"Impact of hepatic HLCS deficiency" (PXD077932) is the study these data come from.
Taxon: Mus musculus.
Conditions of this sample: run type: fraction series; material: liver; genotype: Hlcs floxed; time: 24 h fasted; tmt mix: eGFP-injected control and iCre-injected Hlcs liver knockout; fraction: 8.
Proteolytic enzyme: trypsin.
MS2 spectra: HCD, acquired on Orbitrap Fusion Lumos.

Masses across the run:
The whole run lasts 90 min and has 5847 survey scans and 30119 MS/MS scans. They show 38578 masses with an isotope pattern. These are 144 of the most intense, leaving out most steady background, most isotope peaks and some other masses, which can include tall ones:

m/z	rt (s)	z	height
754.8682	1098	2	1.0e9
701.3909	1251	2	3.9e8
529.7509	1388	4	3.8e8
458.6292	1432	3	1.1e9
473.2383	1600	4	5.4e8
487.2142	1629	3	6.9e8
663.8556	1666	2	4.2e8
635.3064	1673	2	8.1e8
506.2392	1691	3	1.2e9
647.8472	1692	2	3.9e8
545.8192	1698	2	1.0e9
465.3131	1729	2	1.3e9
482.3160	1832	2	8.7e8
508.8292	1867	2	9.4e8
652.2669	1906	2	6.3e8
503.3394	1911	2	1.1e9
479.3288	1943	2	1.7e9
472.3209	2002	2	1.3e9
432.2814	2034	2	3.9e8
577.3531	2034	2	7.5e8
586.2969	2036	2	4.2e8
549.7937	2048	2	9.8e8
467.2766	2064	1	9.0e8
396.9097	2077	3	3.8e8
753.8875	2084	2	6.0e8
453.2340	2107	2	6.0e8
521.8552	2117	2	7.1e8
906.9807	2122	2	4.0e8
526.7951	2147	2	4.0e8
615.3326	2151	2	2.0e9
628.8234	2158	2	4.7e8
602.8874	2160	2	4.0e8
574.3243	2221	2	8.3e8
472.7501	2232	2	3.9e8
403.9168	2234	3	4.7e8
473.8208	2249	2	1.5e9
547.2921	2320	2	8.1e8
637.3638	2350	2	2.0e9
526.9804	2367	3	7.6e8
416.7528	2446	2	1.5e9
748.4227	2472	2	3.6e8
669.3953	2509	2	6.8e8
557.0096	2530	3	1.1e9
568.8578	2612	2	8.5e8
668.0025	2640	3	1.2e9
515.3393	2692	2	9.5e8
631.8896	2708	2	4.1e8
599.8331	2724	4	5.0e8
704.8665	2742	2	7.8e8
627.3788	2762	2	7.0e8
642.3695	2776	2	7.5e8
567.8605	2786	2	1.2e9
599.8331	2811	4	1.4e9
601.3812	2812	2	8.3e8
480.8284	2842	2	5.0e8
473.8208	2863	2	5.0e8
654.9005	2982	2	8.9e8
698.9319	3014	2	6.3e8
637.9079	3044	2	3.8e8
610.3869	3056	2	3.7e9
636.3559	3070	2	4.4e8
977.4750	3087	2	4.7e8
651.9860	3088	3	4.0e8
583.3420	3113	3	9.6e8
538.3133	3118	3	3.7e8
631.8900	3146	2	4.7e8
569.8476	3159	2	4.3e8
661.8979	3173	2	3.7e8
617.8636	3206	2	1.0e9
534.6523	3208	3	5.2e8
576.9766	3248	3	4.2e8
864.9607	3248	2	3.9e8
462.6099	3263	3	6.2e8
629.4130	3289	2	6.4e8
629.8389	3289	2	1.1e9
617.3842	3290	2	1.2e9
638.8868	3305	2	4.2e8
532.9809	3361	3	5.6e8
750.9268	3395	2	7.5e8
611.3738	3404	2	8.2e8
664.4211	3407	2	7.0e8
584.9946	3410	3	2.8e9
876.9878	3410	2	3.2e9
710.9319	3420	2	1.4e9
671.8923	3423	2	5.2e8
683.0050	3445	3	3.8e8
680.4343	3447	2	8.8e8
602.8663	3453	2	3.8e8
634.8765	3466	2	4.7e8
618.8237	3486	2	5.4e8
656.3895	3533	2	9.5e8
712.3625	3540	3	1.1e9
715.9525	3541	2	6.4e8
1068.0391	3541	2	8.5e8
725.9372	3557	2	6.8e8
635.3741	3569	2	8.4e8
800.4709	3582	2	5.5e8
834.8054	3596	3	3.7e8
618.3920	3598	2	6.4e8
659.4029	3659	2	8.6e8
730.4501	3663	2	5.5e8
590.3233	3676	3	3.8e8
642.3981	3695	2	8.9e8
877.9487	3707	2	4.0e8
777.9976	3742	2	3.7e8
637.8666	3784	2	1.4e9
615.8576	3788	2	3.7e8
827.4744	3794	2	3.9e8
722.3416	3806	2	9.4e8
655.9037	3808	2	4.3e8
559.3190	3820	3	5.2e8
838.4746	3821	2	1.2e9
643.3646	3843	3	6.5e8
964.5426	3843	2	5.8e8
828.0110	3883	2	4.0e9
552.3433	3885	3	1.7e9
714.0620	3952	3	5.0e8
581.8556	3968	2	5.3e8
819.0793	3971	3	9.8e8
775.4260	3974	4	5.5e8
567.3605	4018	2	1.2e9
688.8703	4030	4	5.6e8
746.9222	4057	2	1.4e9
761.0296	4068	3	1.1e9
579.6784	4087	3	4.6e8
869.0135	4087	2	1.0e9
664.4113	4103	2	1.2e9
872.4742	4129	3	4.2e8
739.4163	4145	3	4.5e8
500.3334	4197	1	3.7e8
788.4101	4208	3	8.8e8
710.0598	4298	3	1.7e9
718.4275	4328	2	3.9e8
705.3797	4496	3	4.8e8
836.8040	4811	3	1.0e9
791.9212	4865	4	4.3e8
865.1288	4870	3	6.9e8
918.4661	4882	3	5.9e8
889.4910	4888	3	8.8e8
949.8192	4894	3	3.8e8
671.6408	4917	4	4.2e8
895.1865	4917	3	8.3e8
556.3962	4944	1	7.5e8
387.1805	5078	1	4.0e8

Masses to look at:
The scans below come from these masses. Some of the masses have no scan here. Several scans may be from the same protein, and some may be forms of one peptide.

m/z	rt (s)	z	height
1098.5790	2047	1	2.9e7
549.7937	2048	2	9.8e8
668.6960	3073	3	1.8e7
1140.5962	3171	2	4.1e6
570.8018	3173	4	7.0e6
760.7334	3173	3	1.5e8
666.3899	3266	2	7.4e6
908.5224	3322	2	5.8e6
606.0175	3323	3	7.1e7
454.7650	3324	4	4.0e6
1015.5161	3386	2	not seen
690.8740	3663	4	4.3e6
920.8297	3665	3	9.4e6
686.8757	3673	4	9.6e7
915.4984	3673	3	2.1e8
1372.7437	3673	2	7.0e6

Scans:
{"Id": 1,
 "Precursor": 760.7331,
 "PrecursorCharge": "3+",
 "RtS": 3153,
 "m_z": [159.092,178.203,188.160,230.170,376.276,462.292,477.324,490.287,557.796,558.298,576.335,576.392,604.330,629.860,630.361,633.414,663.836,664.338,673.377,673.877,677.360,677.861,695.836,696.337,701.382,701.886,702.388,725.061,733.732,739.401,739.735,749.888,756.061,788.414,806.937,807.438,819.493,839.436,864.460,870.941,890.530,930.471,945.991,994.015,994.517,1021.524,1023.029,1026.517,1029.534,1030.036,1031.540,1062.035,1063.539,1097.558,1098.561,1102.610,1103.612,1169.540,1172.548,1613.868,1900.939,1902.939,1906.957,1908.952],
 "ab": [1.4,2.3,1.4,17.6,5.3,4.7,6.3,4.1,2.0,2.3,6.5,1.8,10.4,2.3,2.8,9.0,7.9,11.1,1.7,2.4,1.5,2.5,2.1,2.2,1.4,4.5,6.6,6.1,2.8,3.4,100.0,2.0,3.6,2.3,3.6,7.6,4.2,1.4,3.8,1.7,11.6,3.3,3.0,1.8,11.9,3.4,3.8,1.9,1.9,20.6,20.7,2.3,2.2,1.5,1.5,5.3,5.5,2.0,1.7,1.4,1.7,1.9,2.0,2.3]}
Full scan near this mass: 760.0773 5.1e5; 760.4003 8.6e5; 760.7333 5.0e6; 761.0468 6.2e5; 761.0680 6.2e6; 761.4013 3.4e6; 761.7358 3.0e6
Matched peaks: 376.276 = y1 +K[+229.1629], 477.324 = y2 +T, 576.392 = y3 +V, 633.414 = y4 +G, 819.493 = y5 +W, 890.530 = y6 +A, 1102.610 = y8 +PD, 629.860 = y9++ +R, 673.377 = y10++ +S, 490.287 = b2 +[+229.1629]-PY, 604.330 = b3 +N, 701.382 = b4 +P, 788.414 = b5 +S, 695.836 = b10++, 462.292 = a2, 576.335 = a3, 739.401 = parent-CH4SO+++, 159.092 = immonium W, 230.170 = tag ion, 630.361 = y9++ isotope, 673.877 = y10++ isotope, 696.337 = b10++ isotope, 1103.612 = y8 isotope
Interpretation: [+229.1629]-PYNPSM[+15.9949]SRPDAWGVTK[+229.1629]
Confidence: 99%
From: Betaine--homocysteine S-methyltransferase 1 (Bhmt, O35490)

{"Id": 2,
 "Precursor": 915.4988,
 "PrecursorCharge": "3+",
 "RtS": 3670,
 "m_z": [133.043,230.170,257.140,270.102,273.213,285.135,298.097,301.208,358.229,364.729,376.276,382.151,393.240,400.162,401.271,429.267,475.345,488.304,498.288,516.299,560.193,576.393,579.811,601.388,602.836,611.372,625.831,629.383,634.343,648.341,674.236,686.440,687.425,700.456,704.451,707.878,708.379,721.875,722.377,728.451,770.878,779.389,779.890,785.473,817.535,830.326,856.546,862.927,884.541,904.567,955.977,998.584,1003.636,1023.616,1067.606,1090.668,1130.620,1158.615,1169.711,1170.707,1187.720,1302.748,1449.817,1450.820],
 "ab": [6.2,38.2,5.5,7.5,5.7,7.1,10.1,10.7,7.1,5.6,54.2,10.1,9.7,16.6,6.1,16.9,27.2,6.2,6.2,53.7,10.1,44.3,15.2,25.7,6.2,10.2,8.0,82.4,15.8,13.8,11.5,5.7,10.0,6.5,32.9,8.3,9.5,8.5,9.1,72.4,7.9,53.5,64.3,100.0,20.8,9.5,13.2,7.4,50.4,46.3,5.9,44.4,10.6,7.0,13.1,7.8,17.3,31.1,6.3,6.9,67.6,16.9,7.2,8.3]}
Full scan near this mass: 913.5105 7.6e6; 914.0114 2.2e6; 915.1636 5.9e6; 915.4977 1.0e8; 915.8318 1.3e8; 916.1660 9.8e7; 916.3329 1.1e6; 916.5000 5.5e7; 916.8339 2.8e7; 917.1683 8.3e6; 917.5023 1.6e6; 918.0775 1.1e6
Matched peaks: 376.276 = y1 +K[+229.1629], 475.345 = y2 +V, 576.393 = y3 +T, 704.451 = y4 +Q, 817.535 = y5 +L, 904.567 = y6 +S, 1003.636 = y7 +V, 1090.668 = y8 +S, 1187.720 = y9 +P, 1302.748 = y10 +D, 1449.817 = y11 +F, 301.208 = b1 +[+229.1629]-A, 358.229 = b2 +G, 429.267 = b3 +A, 516.299 = b4 +S, 629.383 = b5 +I, 728.451 = b6 +V, 785.473 = b7 +G, 884.541 = b8 +V, 998.584 = b9 +N, 1158.615 = b10 +C[+57.0215], 648.341 = b11++ +H, 721.875 = b12++ +F, 779.389 = b13++ +D, 686.440 = y4-H2O, 687.425 = y4-NH3, 1169.711 = y9-H2O, 498.288 = b4-H2O, 611.372 = b5-H2O, 770.878 = b13-NH3++, 955.977 = b17-NH3++, 273.213 = a1, 401.271 = a3, 488.304 = a4, 601.388 = a5, 700.456 = a6, 856.546 = a8, 1130.620 = a10, 257.140 = int(HF-CO), 270.102 = int(C[+57.0215]H-CO), 285.135 = int(HF), 298.097 = int(C[+57.0215]H), 400.162 = int(HFD), 560.193 = int(C[+57.0215]HFD), 133.043 = immonium C(cam), 230.170 = tag ion, 722.377 = b12++ isotope, 779.890 = b13++ isotope, 1170.707 = y9-H2O isotope, 1450.820 = y11 isotope
Interpretation: [+229.1629]-AGASIVGVNC[+57.0215]HFDPSVSLQTVK[+229.1629]
Confidence: 99%
From: Betaine--homocysteine S-methyltransferase 1 (Bhmt, O35490)

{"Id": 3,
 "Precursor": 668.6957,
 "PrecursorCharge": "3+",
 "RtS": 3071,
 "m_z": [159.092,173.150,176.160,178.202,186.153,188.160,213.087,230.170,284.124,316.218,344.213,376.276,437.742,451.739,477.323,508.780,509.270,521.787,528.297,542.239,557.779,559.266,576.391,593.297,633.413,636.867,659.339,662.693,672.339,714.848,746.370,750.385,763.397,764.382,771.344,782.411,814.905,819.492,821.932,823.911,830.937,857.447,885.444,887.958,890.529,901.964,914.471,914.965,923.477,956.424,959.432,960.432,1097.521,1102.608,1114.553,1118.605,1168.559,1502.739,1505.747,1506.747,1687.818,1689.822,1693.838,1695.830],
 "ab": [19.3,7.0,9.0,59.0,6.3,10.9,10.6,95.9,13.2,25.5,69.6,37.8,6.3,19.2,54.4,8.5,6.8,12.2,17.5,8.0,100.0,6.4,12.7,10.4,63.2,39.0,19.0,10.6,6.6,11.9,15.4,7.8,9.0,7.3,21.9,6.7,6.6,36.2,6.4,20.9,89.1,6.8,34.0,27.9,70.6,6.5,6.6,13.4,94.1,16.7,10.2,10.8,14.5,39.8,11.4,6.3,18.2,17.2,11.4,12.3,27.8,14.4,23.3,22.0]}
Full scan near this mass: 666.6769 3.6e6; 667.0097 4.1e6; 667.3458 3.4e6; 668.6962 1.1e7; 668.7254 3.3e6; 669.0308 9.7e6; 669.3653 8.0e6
Compared with scan 1, this peptide measures about 276.11 Da lighter. Recurring here: that scan's y1, y2, y3, y4, y5, y6 and y8. Shifted by that mass, divided by the ion's charge: scan 1's b10++ to 557.779 (b8++ here).
Matched peaks: 376.276 = y1 +K[+229.1629], 477.323 = y2 +T, 576.391 = y3 +V, 633.413 = y4 +G, 819.492 = y5 +W, 890.529 = y6 +A, 1102.608 = y8 +PD, 782.411 = y12++, 830.937 = y13++ +P, 344.213 = b1 +[+229.1629]-N, 528.297 = b3 +PS, 659.339 = b4 +M, 746.370 = b5 +S, 451.739 = b6++ +R, 1114.553 = b8 +PD, 557.779 = b8++, 593.297 = b9++ +A, 714.848 = b11++ +WG, 764.382 = b12++ +V, 814.905 = b13++ +T, 821.932 = y13-H2O++, 885.444 = b6-NH3, 1097.521 = b8-NH3, 1168.559 = b9-NH3, 316.218 = a1, 662.693 = parent-H2O+++, 213.087 = int(PD), 284.124 = int(PDA), 559.266 = int(PSMSR), 159.092 = immonium W, 230.170 = tag ion
Interpretation: [+229.1629]-NPSMSRPDAWGVTK[+229.1629]
Confidence: 99%
From: Betaine--homocysteine S-methyltransferase 1 (Bhmt, O35490)

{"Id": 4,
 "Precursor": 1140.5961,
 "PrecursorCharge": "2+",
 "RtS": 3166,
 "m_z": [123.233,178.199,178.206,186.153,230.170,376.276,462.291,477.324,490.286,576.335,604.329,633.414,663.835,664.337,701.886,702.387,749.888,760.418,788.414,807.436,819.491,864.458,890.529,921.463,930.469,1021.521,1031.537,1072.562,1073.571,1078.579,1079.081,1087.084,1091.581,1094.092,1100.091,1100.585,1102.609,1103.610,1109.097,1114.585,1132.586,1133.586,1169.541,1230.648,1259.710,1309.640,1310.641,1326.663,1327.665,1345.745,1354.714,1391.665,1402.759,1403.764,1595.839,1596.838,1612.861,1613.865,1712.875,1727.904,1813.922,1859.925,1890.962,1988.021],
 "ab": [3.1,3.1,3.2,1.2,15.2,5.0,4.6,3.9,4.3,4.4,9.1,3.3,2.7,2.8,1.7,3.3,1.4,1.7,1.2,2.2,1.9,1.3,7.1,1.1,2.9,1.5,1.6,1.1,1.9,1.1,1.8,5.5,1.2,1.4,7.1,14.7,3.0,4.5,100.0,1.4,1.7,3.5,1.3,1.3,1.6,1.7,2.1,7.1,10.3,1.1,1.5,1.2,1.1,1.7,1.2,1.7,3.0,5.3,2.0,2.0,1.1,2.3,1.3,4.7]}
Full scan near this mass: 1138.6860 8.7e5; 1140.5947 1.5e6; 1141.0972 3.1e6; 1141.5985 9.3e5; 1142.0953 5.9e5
Same neutral mass as scan 1, at another charge and at about the same time. The peaks in common include that scan's b3, b5, y1, y2, y4, y5, y6 and y8.
Matched peaks: 376.276 = y1 +K[+229.1629], 477.324 = y2 +T, 633.414 = y4 +GV, 819.491 = y5 +W, 890.529 = y6 +A, 1102.609 = y8 +PD, 1345.745 = y10 +SR, 490.286 = b2 +[+229.1629]-PY, 604.329 = b3 +N, 788.414 = b5 +PS, 1612.861 = y13-CH4SO, 1114.585 = b8-CH4SO, 1326.663 = b10-CH4SO, 462.291 = a2, 576.335 = a3, 760.418 = a5, 230.170 = tag ion, 1327.665 = b10-CH4SO isotope, 1613.865 = y13-CH4SO isotope
Interpretation: [+229.1629]-PYNPSM[+15.9949]SRPDAWGVTK[+229.1629]
Confidence: 99%
From: Betaine--homocysteine S-methyltransferase 1 (Bhmt, O35490)

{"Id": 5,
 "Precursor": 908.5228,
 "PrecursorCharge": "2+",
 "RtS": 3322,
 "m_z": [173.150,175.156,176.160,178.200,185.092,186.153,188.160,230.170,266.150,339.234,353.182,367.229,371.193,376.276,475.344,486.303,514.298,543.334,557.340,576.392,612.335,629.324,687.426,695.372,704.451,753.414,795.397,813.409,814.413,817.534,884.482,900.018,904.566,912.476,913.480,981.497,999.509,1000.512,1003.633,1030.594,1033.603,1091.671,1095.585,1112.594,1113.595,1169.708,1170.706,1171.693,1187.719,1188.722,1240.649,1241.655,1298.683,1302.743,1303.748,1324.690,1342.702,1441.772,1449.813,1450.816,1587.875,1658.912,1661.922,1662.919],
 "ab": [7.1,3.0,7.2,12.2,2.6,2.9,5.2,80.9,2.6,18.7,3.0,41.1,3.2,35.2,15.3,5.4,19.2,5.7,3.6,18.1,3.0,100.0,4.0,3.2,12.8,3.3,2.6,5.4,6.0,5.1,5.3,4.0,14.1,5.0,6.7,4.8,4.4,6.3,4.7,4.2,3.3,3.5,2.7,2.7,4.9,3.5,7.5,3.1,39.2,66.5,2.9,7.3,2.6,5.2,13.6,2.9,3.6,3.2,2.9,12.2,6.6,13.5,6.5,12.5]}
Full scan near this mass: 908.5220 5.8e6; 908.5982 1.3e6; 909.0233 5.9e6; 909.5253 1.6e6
Relative to scan 2, the neutral mass is about 928.44 Da lighter. The peaks in common include that scan's y3, y4, y5, y6, y7, y9, y10 and y11.
Matched peaks: 376.276 = y1 +K[+229.1629], 475.344 = y2 +V, 576.392 = y3 +T, 704.451 = y4 +Q, 817.534 = y5 +L, 904.566 = y6 +S, 1003.633 = y7 +V, 1187.719 = y9 +PS, 1302.743 = y10 +D, 1449.813 = y11 +F, 367.229 = b1 +[+229.1629]-H, 514.298 = b2 +F, 629.324 = b3 +D, 813.409 = b5 +PS, 912.476 = b6 +V, 999.509 = b7 +S, 1112.594 = b8 +L, 1240.649 = b9 +Q, 687.426 = y4-NH3, 1169.708 = y9-H2O, 795.397 = b5-H2O, 981.497 = b7-H2O, 339.234 = a1, 486.303 = a2, 884.482 = a6, 185.092 = int(PS), 371.193 = int(PSVS), 612.335 = int(PSVSLQ), 230.170 = tag ion
Interpretation: [+229.1629]-HFDPSVSLQTVK[+229.1629]
Confidence: 99%
From: Betaine--homocysteine S-methyltransferase 1 (Bhmt, O35490)

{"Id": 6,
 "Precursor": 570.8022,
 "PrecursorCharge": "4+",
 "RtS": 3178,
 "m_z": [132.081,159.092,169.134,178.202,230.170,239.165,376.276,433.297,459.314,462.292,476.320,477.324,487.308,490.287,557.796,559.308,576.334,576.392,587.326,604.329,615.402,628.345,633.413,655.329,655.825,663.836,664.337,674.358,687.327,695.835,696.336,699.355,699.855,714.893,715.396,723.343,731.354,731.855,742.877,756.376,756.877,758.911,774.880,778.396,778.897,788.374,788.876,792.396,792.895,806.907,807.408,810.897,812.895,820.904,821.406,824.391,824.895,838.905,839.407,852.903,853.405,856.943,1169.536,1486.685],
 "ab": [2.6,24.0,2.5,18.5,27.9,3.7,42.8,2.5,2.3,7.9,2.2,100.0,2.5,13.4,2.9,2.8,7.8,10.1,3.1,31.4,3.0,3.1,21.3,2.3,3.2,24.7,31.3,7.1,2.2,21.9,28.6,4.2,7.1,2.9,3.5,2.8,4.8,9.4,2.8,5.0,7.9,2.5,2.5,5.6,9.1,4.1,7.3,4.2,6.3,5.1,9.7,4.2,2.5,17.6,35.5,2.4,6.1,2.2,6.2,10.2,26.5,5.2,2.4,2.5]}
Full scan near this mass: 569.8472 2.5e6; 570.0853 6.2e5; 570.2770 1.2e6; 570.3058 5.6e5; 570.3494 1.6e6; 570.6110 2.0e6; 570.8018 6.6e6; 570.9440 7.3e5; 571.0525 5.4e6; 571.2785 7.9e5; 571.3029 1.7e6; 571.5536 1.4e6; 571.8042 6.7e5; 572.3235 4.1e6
Same neutral mass as scan 4, at another charge and at about the same time. Recurring here: scan 4's b2, b3, y1, y2 and y4.
Matched peaks: 376.276 = y1 +K[+229.1629], 477.324 = y2 +T, 239.165 = y2++, 576.392 = y3 +V, 633.413 = y4 +G, 490.287 = b2 +[+229.1629]-PY, 604.329 = b3 +N, 695.835 = b10++, 731.354 = b11++ +A, 824.391 = b12++ +W, 852.903 = b13++ +G, 459.314 = y2-H2O, 615.402 = y4-H2O, 687.327 = b10-NH3++, 462.292 = a2, 576.334 = a3, 159.092 = immonium W, 230.170 = tag ion, 696.336 = b10++ isotope
Interpretation: [+229.1629]-PYNPSM[+15.9949]SRPDAWGVTK[+229.1629]
Confidence: 90%
From: Betaine--homocysteine S-methyltransferase 1 (Bhmt, O35490)

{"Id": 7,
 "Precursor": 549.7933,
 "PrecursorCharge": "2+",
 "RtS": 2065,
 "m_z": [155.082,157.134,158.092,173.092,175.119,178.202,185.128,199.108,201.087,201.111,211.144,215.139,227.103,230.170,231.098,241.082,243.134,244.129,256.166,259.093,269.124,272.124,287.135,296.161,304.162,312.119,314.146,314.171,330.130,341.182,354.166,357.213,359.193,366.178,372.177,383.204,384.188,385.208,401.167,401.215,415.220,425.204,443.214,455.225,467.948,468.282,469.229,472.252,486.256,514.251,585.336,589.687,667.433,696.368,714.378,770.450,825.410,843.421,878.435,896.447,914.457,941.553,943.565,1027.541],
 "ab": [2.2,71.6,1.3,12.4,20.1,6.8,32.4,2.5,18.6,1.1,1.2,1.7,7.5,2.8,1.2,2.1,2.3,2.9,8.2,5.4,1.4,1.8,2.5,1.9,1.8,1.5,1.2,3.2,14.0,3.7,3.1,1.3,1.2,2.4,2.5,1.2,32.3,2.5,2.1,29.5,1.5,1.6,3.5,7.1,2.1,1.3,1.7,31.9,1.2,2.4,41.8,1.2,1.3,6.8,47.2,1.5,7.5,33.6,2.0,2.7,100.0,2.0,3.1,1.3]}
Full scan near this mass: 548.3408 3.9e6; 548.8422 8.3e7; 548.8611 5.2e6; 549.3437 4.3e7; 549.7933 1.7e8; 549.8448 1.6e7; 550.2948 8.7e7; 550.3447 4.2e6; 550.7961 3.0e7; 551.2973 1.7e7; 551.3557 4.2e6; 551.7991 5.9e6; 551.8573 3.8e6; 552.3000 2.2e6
Matched peaks: 175.119 = y1 +R, 304.162 = y2 +E, 401.215 = y3 +P, 472.252 = y4 +A, 585.336 = y5 +L, 714.378 = y6 +E, 843.421 = y7 +E, 914.457 = y8 +A, 1027.541 = y9 +I, 185.128 = b2 +AI, 256.166 = b3 +A, 385.208 = b4 +E, 514.251 = b5 +E, 158.092 = y1-NH3, 287.135 = y2-NH3, 383.204 = y3-H2O, 384.188 = y3-NH3, 455.225 = y4-NH3, 696.368 = y6-H2O, 825.410 = y7-H2O, 896.447 = y8-H2O, 157.134 = a2, 357.213 = a4, 486.256 = a5, 173.092 = int(AE-CO), 199.108 = int(PE-CO), 201.087 = int(AE), 215.139 = int(EL-CO), 227.103 = int(PE), 231.098 = int(EE-CO), 241.082 = int(EE-H2O), 243.134 = int(EL), 259.093 = int(EE), 296.161 = int(IAE-H2O), 312.119 = int(AEE-H2O), 314.171 = int(IAE), 330.130 = int(AEE), 354.166 = int(EEL-H2O), 372.177 = int(EEL), 443.214 = int(IAEE)
Interpretation: AIAEELAPER
Confidence: 99%
From: Betaine--homocysteine S-methyltransferase 1 (Bhmt, O35490) (or a close relative)

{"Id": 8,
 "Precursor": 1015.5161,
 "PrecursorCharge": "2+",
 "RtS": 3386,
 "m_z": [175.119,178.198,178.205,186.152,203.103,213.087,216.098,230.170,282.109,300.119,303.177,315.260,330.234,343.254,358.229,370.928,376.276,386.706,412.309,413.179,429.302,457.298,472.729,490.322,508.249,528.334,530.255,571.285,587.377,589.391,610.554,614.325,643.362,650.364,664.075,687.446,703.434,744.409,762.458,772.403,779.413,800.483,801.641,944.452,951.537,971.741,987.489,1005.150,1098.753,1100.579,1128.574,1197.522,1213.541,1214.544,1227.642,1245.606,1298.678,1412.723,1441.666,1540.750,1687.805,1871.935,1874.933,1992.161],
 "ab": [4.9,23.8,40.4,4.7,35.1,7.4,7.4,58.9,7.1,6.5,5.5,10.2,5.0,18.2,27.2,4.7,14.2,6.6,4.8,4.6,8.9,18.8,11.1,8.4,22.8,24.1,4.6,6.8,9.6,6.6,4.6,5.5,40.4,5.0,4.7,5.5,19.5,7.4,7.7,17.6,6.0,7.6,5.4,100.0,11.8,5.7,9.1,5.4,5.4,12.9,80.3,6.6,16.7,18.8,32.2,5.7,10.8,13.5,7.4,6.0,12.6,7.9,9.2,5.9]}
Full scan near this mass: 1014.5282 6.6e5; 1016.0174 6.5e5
Matched peaks: 203.103 = y2 +PS, 358.229 = b1 +[+229.1629]-Q, 457.298 = b2 +V, 528.334 = b3 +A, 643.362 = b4 +D, 772.403 = b5 +E, 944.452 = b7 +GD, 1128.574 = b9 +AL, 1227.642 = b10 +V, 1298.678 = b11 +A, 1412.723 = b13 +GG, 330.234 = a1, 429.302 = a2, 744.409 = a5, 1100.579 = a9, 216.098 = int(SQ), 230.170 = tag ion
Interpretation: [+229.1629]-QVADEGDALVAGGVSQTPS
Confidence: 99%
From: Betaine--homocysteine S-methyltransferase 1 (Bhmt, O35490)

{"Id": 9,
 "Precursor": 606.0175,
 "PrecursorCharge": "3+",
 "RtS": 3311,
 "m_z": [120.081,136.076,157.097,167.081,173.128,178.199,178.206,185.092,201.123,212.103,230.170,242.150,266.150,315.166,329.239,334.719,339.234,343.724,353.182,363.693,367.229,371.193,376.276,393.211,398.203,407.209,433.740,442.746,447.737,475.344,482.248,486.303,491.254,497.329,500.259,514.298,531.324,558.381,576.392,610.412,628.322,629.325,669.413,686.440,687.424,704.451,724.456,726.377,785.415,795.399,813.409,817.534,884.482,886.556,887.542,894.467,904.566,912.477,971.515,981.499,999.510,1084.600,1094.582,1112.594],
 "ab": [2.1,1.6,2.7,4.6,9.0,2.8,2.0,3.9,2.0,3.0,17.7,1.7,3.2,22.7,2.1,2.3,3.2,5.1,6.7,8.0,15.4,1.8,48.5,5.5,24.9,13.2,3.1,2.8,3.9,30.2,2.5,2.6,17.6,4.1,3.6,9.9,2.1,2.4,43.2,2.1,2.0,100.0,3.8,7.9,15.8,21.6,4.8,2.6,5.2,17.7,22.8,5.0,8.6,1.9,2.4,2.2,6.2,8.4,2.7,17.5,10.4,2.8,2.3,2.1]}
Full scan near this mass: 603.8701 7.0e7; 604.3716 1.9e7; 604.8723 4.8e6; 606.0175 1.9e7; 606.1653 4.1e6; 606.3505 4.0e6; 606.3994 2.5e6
Same neutral mass as scan 5, in a different charge state and at about the same time. Shared peaks include that scan's b7, b8, y1, y2, y3, y4, y5 and y6.
Matched peaks: 376.276 = y1 +K[+229.1629], 475.344 = y2 +V, 576.392 = y3 +T, 704.451 = y4 +Q, 817.534 = y5 +L, 904.566 = y6 +S, 367.229 = b1 +[+229.1629]-H, 514.298 = b2 +F, 629.325 = b3 +D, 315.166 = b3++, 726.377 = b4 +P, 363.693 = b4++, 813.409 = b5 +S, 407.209 = b5++, 912.477 = b6 +V, 999.510 = b7 +S, 500.259 = b7++, 1112.594 = b8 +L, 558.381 = y3-H2O, 686.440 = y4-H2O, 687.424 = y4-NH3, 343.724 = y4-H2O++, 886.556 = y6-H2O, 887.542 = y6-NH3, 795.399 = b5-H2O, 398.203 = b5-H2O++, 894.467 = b6-H2O, 447.737 = b6-H2O++, 981.499 = b7-H2O, 491.254 = b7-H2O++, 1094.582 = b8-H2O, 339.234 = a1, 486.303 = a2, 785.415 = a5, 884.482 = a6, 971.515 = a7, 1084.600 = a8, 157.097 = int(PS-CO), 167.081 = int(PS-H2O), 173.128 = int(SL-CO), 185.092 = int(PS), 201.123 = int(SL), 242.150 = int(LQ), 371.193 = int(PSVS), 120.081 = immonium F, 230.170 = tag ion
Interpretation: [+229.1629]-HFDPSVSLQTVK[+229.1629]
Confidence: 99%
From: Betaine--homocysteine S-methyltransferase 1 (Bhmt, O35490)

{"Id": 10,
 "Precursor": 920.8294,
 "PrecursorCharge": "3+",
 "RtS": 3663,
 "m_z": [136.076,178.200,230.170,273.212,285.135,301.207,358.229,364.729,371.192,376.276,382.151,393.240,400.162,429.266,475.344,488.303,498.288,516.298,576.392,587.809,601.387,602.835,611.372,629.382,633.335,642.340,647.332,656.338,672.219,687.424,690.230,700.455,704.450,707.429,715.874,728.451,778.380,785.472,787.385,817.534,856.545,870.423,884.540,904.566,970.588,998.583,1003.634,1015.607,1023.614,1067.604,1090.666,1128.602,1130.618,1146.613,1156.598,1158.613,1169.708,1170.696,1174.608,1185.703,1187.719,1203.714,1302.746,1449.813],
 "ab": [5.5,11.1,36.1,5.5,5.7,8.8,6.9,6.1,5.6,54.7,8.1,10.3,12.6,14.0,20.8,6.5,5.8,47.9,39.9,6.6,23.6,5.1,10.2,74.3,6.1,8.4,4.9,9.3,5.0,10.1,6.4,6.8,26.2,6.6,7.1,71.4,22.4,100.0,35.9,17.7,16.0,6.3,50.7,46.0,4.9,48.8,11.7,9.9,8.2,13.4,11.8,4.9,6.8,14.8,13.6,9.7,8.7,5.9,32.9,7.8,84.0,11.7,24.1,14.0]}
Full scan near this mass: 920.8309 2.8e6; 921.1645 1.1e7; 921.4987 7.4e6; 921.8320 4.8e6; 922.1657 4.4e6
Against scan 2, this peptide measures about 15.99 Da heavier. Shared peaks include that scan's y4, y5, y6, y7, y8, y9, y10 and y11. Shifted by that mass, divided by the ion's charge: that scan's b11++ to 656.338, b13++ to 787.385.
Matched peaks: 376.276 = y1 +K[+229.1629], 475.344 = y2 +V, 576.392 = y3 +T, 704.450 = y4 +Q, 817.534 = y5 +L, 904.566 = y6 +S, 1003.634 = y7 +V, 1090.666 = y8 +S, 1187.719 = y9 +P, 1302.746 = y10 +D, 1449.813 = y11 +F, 301.207 = b1 +[+229.1629]-A, 358.229 = b2 +G, 429.266 = b3 +A, 516.298 = b4 +S, 629.382 = b5 +I, 728.451 = b6 +V, 785.472 = b7 +G, 884.540 = b8 +V, 998.583 = b9 +N, 1158.613 = b10 +C[+57.0215], 656.338 = b11++ +H[+15.9949], 787.385 = b13++ +FD, 687.424 = y4-NH3, 1169.708 = y9-H2O, 1170.696 = y9-NH3, 498.288 = b4-H2O, 611.372 = b5-H2O, 647.332 = b11-H2O++, 778.380 = b13-H2O++, 870.423 = b15-H2O++, 273.212 = a1, 488.303 = a4, 601.387 = a5, 700.455 = a6, 856.545 = a8, 970.588 = a9, 1130.618 = a10, 371.192 = int(PSVS), 230.170 = tag ion
Interpretation: [+229.1629]-AGASIVGVNC[+57.0215]H[+15.9949]FDPSVSLQTVK[+229.1629]
Confidence: 90%
From: Betaine--homocysteine S-methyltransferase 1 (Bhmt, O35490)

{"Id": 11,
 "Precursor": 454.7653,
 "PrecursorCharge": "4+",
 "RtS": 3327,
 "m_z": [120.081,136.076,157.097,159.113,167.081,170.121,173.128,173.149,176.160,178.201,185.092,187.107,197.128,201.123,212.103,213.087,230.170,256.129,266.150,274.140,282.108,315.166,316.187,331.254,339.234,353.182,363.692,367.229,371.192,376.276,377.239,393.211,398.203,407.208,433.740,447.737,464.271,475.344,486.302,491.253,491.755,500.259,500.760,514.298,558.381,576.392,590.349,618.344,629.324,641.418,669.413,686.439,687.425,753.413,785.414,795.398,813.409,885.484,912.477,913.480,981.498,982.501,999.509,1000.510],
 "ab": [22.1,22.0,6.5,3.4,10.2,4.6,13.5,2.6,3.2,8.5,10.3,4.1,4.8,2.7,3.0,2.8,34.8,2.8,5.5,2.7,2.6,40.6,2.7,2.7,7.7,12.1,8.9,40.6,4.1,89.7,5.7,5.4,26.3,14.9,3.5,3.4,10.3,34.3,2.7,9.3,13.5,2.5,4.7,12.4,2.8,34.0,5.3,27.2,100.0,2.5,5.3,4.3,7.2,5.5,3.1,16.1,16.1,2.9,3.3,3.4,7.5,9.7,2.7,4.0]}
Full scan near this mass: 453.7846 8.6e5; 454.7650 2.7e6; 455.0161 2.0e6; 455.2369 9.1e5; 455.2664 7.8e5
Same neutral mass as scan 5, in a different charge state and at about the same time. The peaks in common include that scan's b2, b3, b5, b6, b7, y1, y2 and y3.
Matched peaks: 376.276 = y1 +K[+229.1629], 475.344 = y2 +V, 576.392 = y3 +T, 367.229 = b1 +[+229.1629]-H, 514.298 = b2 +F, 629.324 = b3 +D, 315.166 = b3++, 363.692 = b4++ +P, 813.409 = b5 +S, 407.208 = b5++, 912.477 = b6 +V, 999.509 = b7 +S, 500.259 = b7++, 558.381 = y3-H2O, 686.439 = y4-H2O, 687.425 = y4-NH3, 795.398 = b5-H2O, 398.203 = b5-H2O++, 447.737 = b6-H2O++, 981.498 = b7-H2O, 491.253 = b7-H2O++, 339.234 = a1, 486.302 = a2, 785.414 = a5, 157.097 = int(PS-CO), 159.113 = int(SV-CO), 167.081 = int(PS-H2O), 173.128 = int(SL-CO), 185.092 = int(PS), 187.107 = int(SV), 201.123 = int(SL), 213.087 = int(DP), 256.129 = int(SVS-H2O), 274.140 = int(SVS), 371.192 = int(PSVS), 120.081 = immonium F, 230.170 = tag ion, 913.480 = b6 isotope
Interpretation: [+229.1629]-HFDPSVSLQTVK[+229.1629]
Confidence: 99%
From: Betaine--homocysteine S-methyltransferase 1 (Bhmt, O35490)

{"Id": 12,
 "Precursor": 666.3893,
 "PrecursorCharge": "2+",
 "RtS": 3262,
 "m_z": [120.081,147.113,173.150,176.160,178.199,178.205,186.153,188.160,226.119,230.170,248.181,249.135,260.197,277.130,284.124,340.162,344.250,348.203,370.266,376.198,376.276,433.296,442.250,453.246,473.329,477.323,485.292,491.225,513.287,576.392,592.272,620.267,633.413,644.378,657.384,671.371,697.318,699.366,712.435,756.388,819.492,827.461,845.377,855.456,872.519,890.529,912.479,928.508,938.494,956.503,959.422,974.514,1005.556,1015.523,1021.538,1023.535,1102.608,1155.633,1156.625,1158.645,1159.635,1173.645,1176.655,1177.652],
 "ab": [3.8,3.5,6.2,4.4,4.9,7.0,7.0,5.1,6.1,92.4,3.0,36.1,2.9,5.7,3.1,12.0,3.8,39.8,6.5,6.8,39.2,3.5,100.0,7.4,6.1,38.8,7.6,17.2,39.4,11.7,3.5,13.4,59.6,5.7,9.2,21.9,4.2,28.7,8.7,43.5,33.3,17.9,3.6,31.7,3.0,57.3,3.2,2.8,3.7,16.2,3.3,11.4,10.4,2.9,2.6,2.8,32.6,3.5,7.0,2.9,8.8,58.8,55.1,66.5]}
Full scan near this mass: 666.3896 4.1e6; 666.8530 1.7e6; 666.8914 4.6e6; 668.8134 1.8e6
Against scan 3, this peptide measures about 672.30 Da lighter. Shared peaks include scan 3's y1, y2, y3, y4, y5 and y6. Shifted by that mass: that scan's b8 to 442.250 (b2 here).
Matched peaks: 376.276 = y1 +K[+229.1629], 477.323 = y2 +T, 576.392 = y3 +V, 633.413 = y4 +G, 819.492 = y5 +W, 890.529 = y6 +A, 1005.556 = y7 +D, 442.250 = b2 +[+229.1629]-PD, 513.287 = b3 +A, 699.366 = b4 +W, 756.388 = b5 +G, 855.456 = b6 +V, 956.503 = b7 +T, 872.519 = y6-H2O, 938.494 = b7-H2O, 485.292 = a3, 671.371 = a4, 827.461 = a6, 928.508 = a7, 657.384 = parent-H2O++, 230.170 = tag ion
Interpretation: [+229.1629]-PDAWGVTK[+229.1629]
Confidence: 99%
From: Betaine--homocysteine S-methyltransferase 1 (Bhmt, O35490)

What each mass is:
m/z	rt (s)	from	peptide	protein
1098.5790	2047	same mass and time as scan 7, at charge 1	AIAEELAPER	Bhmt (or a close relative)
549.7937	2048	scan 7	AIAEELAPER	Bhmt (or a close relative)
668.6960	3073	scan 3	[+229.1629]-NPSMSRPDAWGVTK[+229.1629]	Bhmt
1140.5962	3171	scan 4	[+229.1629]-PYNPSM[+15.9949]SRPDAWGVTK[+229.1629]	Bhmt
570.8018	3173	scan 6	[+229.1629]-PYNPSM[+15.9949]SRPDAWGVTK[+229.1629]	Bhmt
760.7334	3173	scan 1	[+229.1629]-PYNPSM[+15.9949]SRPDAWGVTK[+229.1629]	Bhmt
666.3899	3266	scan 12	[+229.1629]-PDAWGVTK[+229.1629]	Bhmt
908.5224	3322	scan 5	[+229.1629]-HFDPSVSLQTVK[+229.1629]	Bhmt
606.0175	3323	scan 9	[+229.1629]-HFDPSVSLQTVK[+229.1629]	Bhmt
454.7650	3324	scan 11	[+229.1629]-HFDPSVSLQTVK[+229.1629]	Bhmt
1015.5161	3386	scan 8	[+229.1629]-QVADEGDALVAGGVSQTPS	Bhmt
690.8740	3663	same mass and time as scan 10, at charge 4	[+229.1629]-AGASIVGVNC[+57.0215]H[+15.9949]FDPSVSLQTVK[+229.1629]	Bhmt
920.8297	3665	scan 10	[+229.1629]-AGASIVGVNC[+57.0215]H[+15.9949]FDPSVSLQTVK[+229.1629]	Bhmt
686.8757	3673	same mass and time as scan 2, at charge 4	[+229.1629]-AGASIVGVNC[+57.0215]HFDPSVSLQTVK[+229.1629]	Bhmt
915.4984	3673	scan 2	[+229.1629]-AGASIVGVNC[+57.0215]HFDPSVSLQTVK[+229.1629]	Bhmt
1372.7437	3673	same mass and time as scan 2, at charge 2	[+229.1629]-AGASIVGVNC[+57.0215]HFDPSVSLQTVK[+229.1629]	Bhmt

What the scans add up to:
- Scans 1, 2, 3, 4, 5, 6, 7, 8, 9, 10, 11 and 12: 7 peptides of Betaine--homocysteine S-methyltransferase 1 (Bhmt, O35490). These scans cover residues 109-127, 208-229, 309-318 and 362-377 of its 407 residues. 1 of the peptides could also come from a close relative.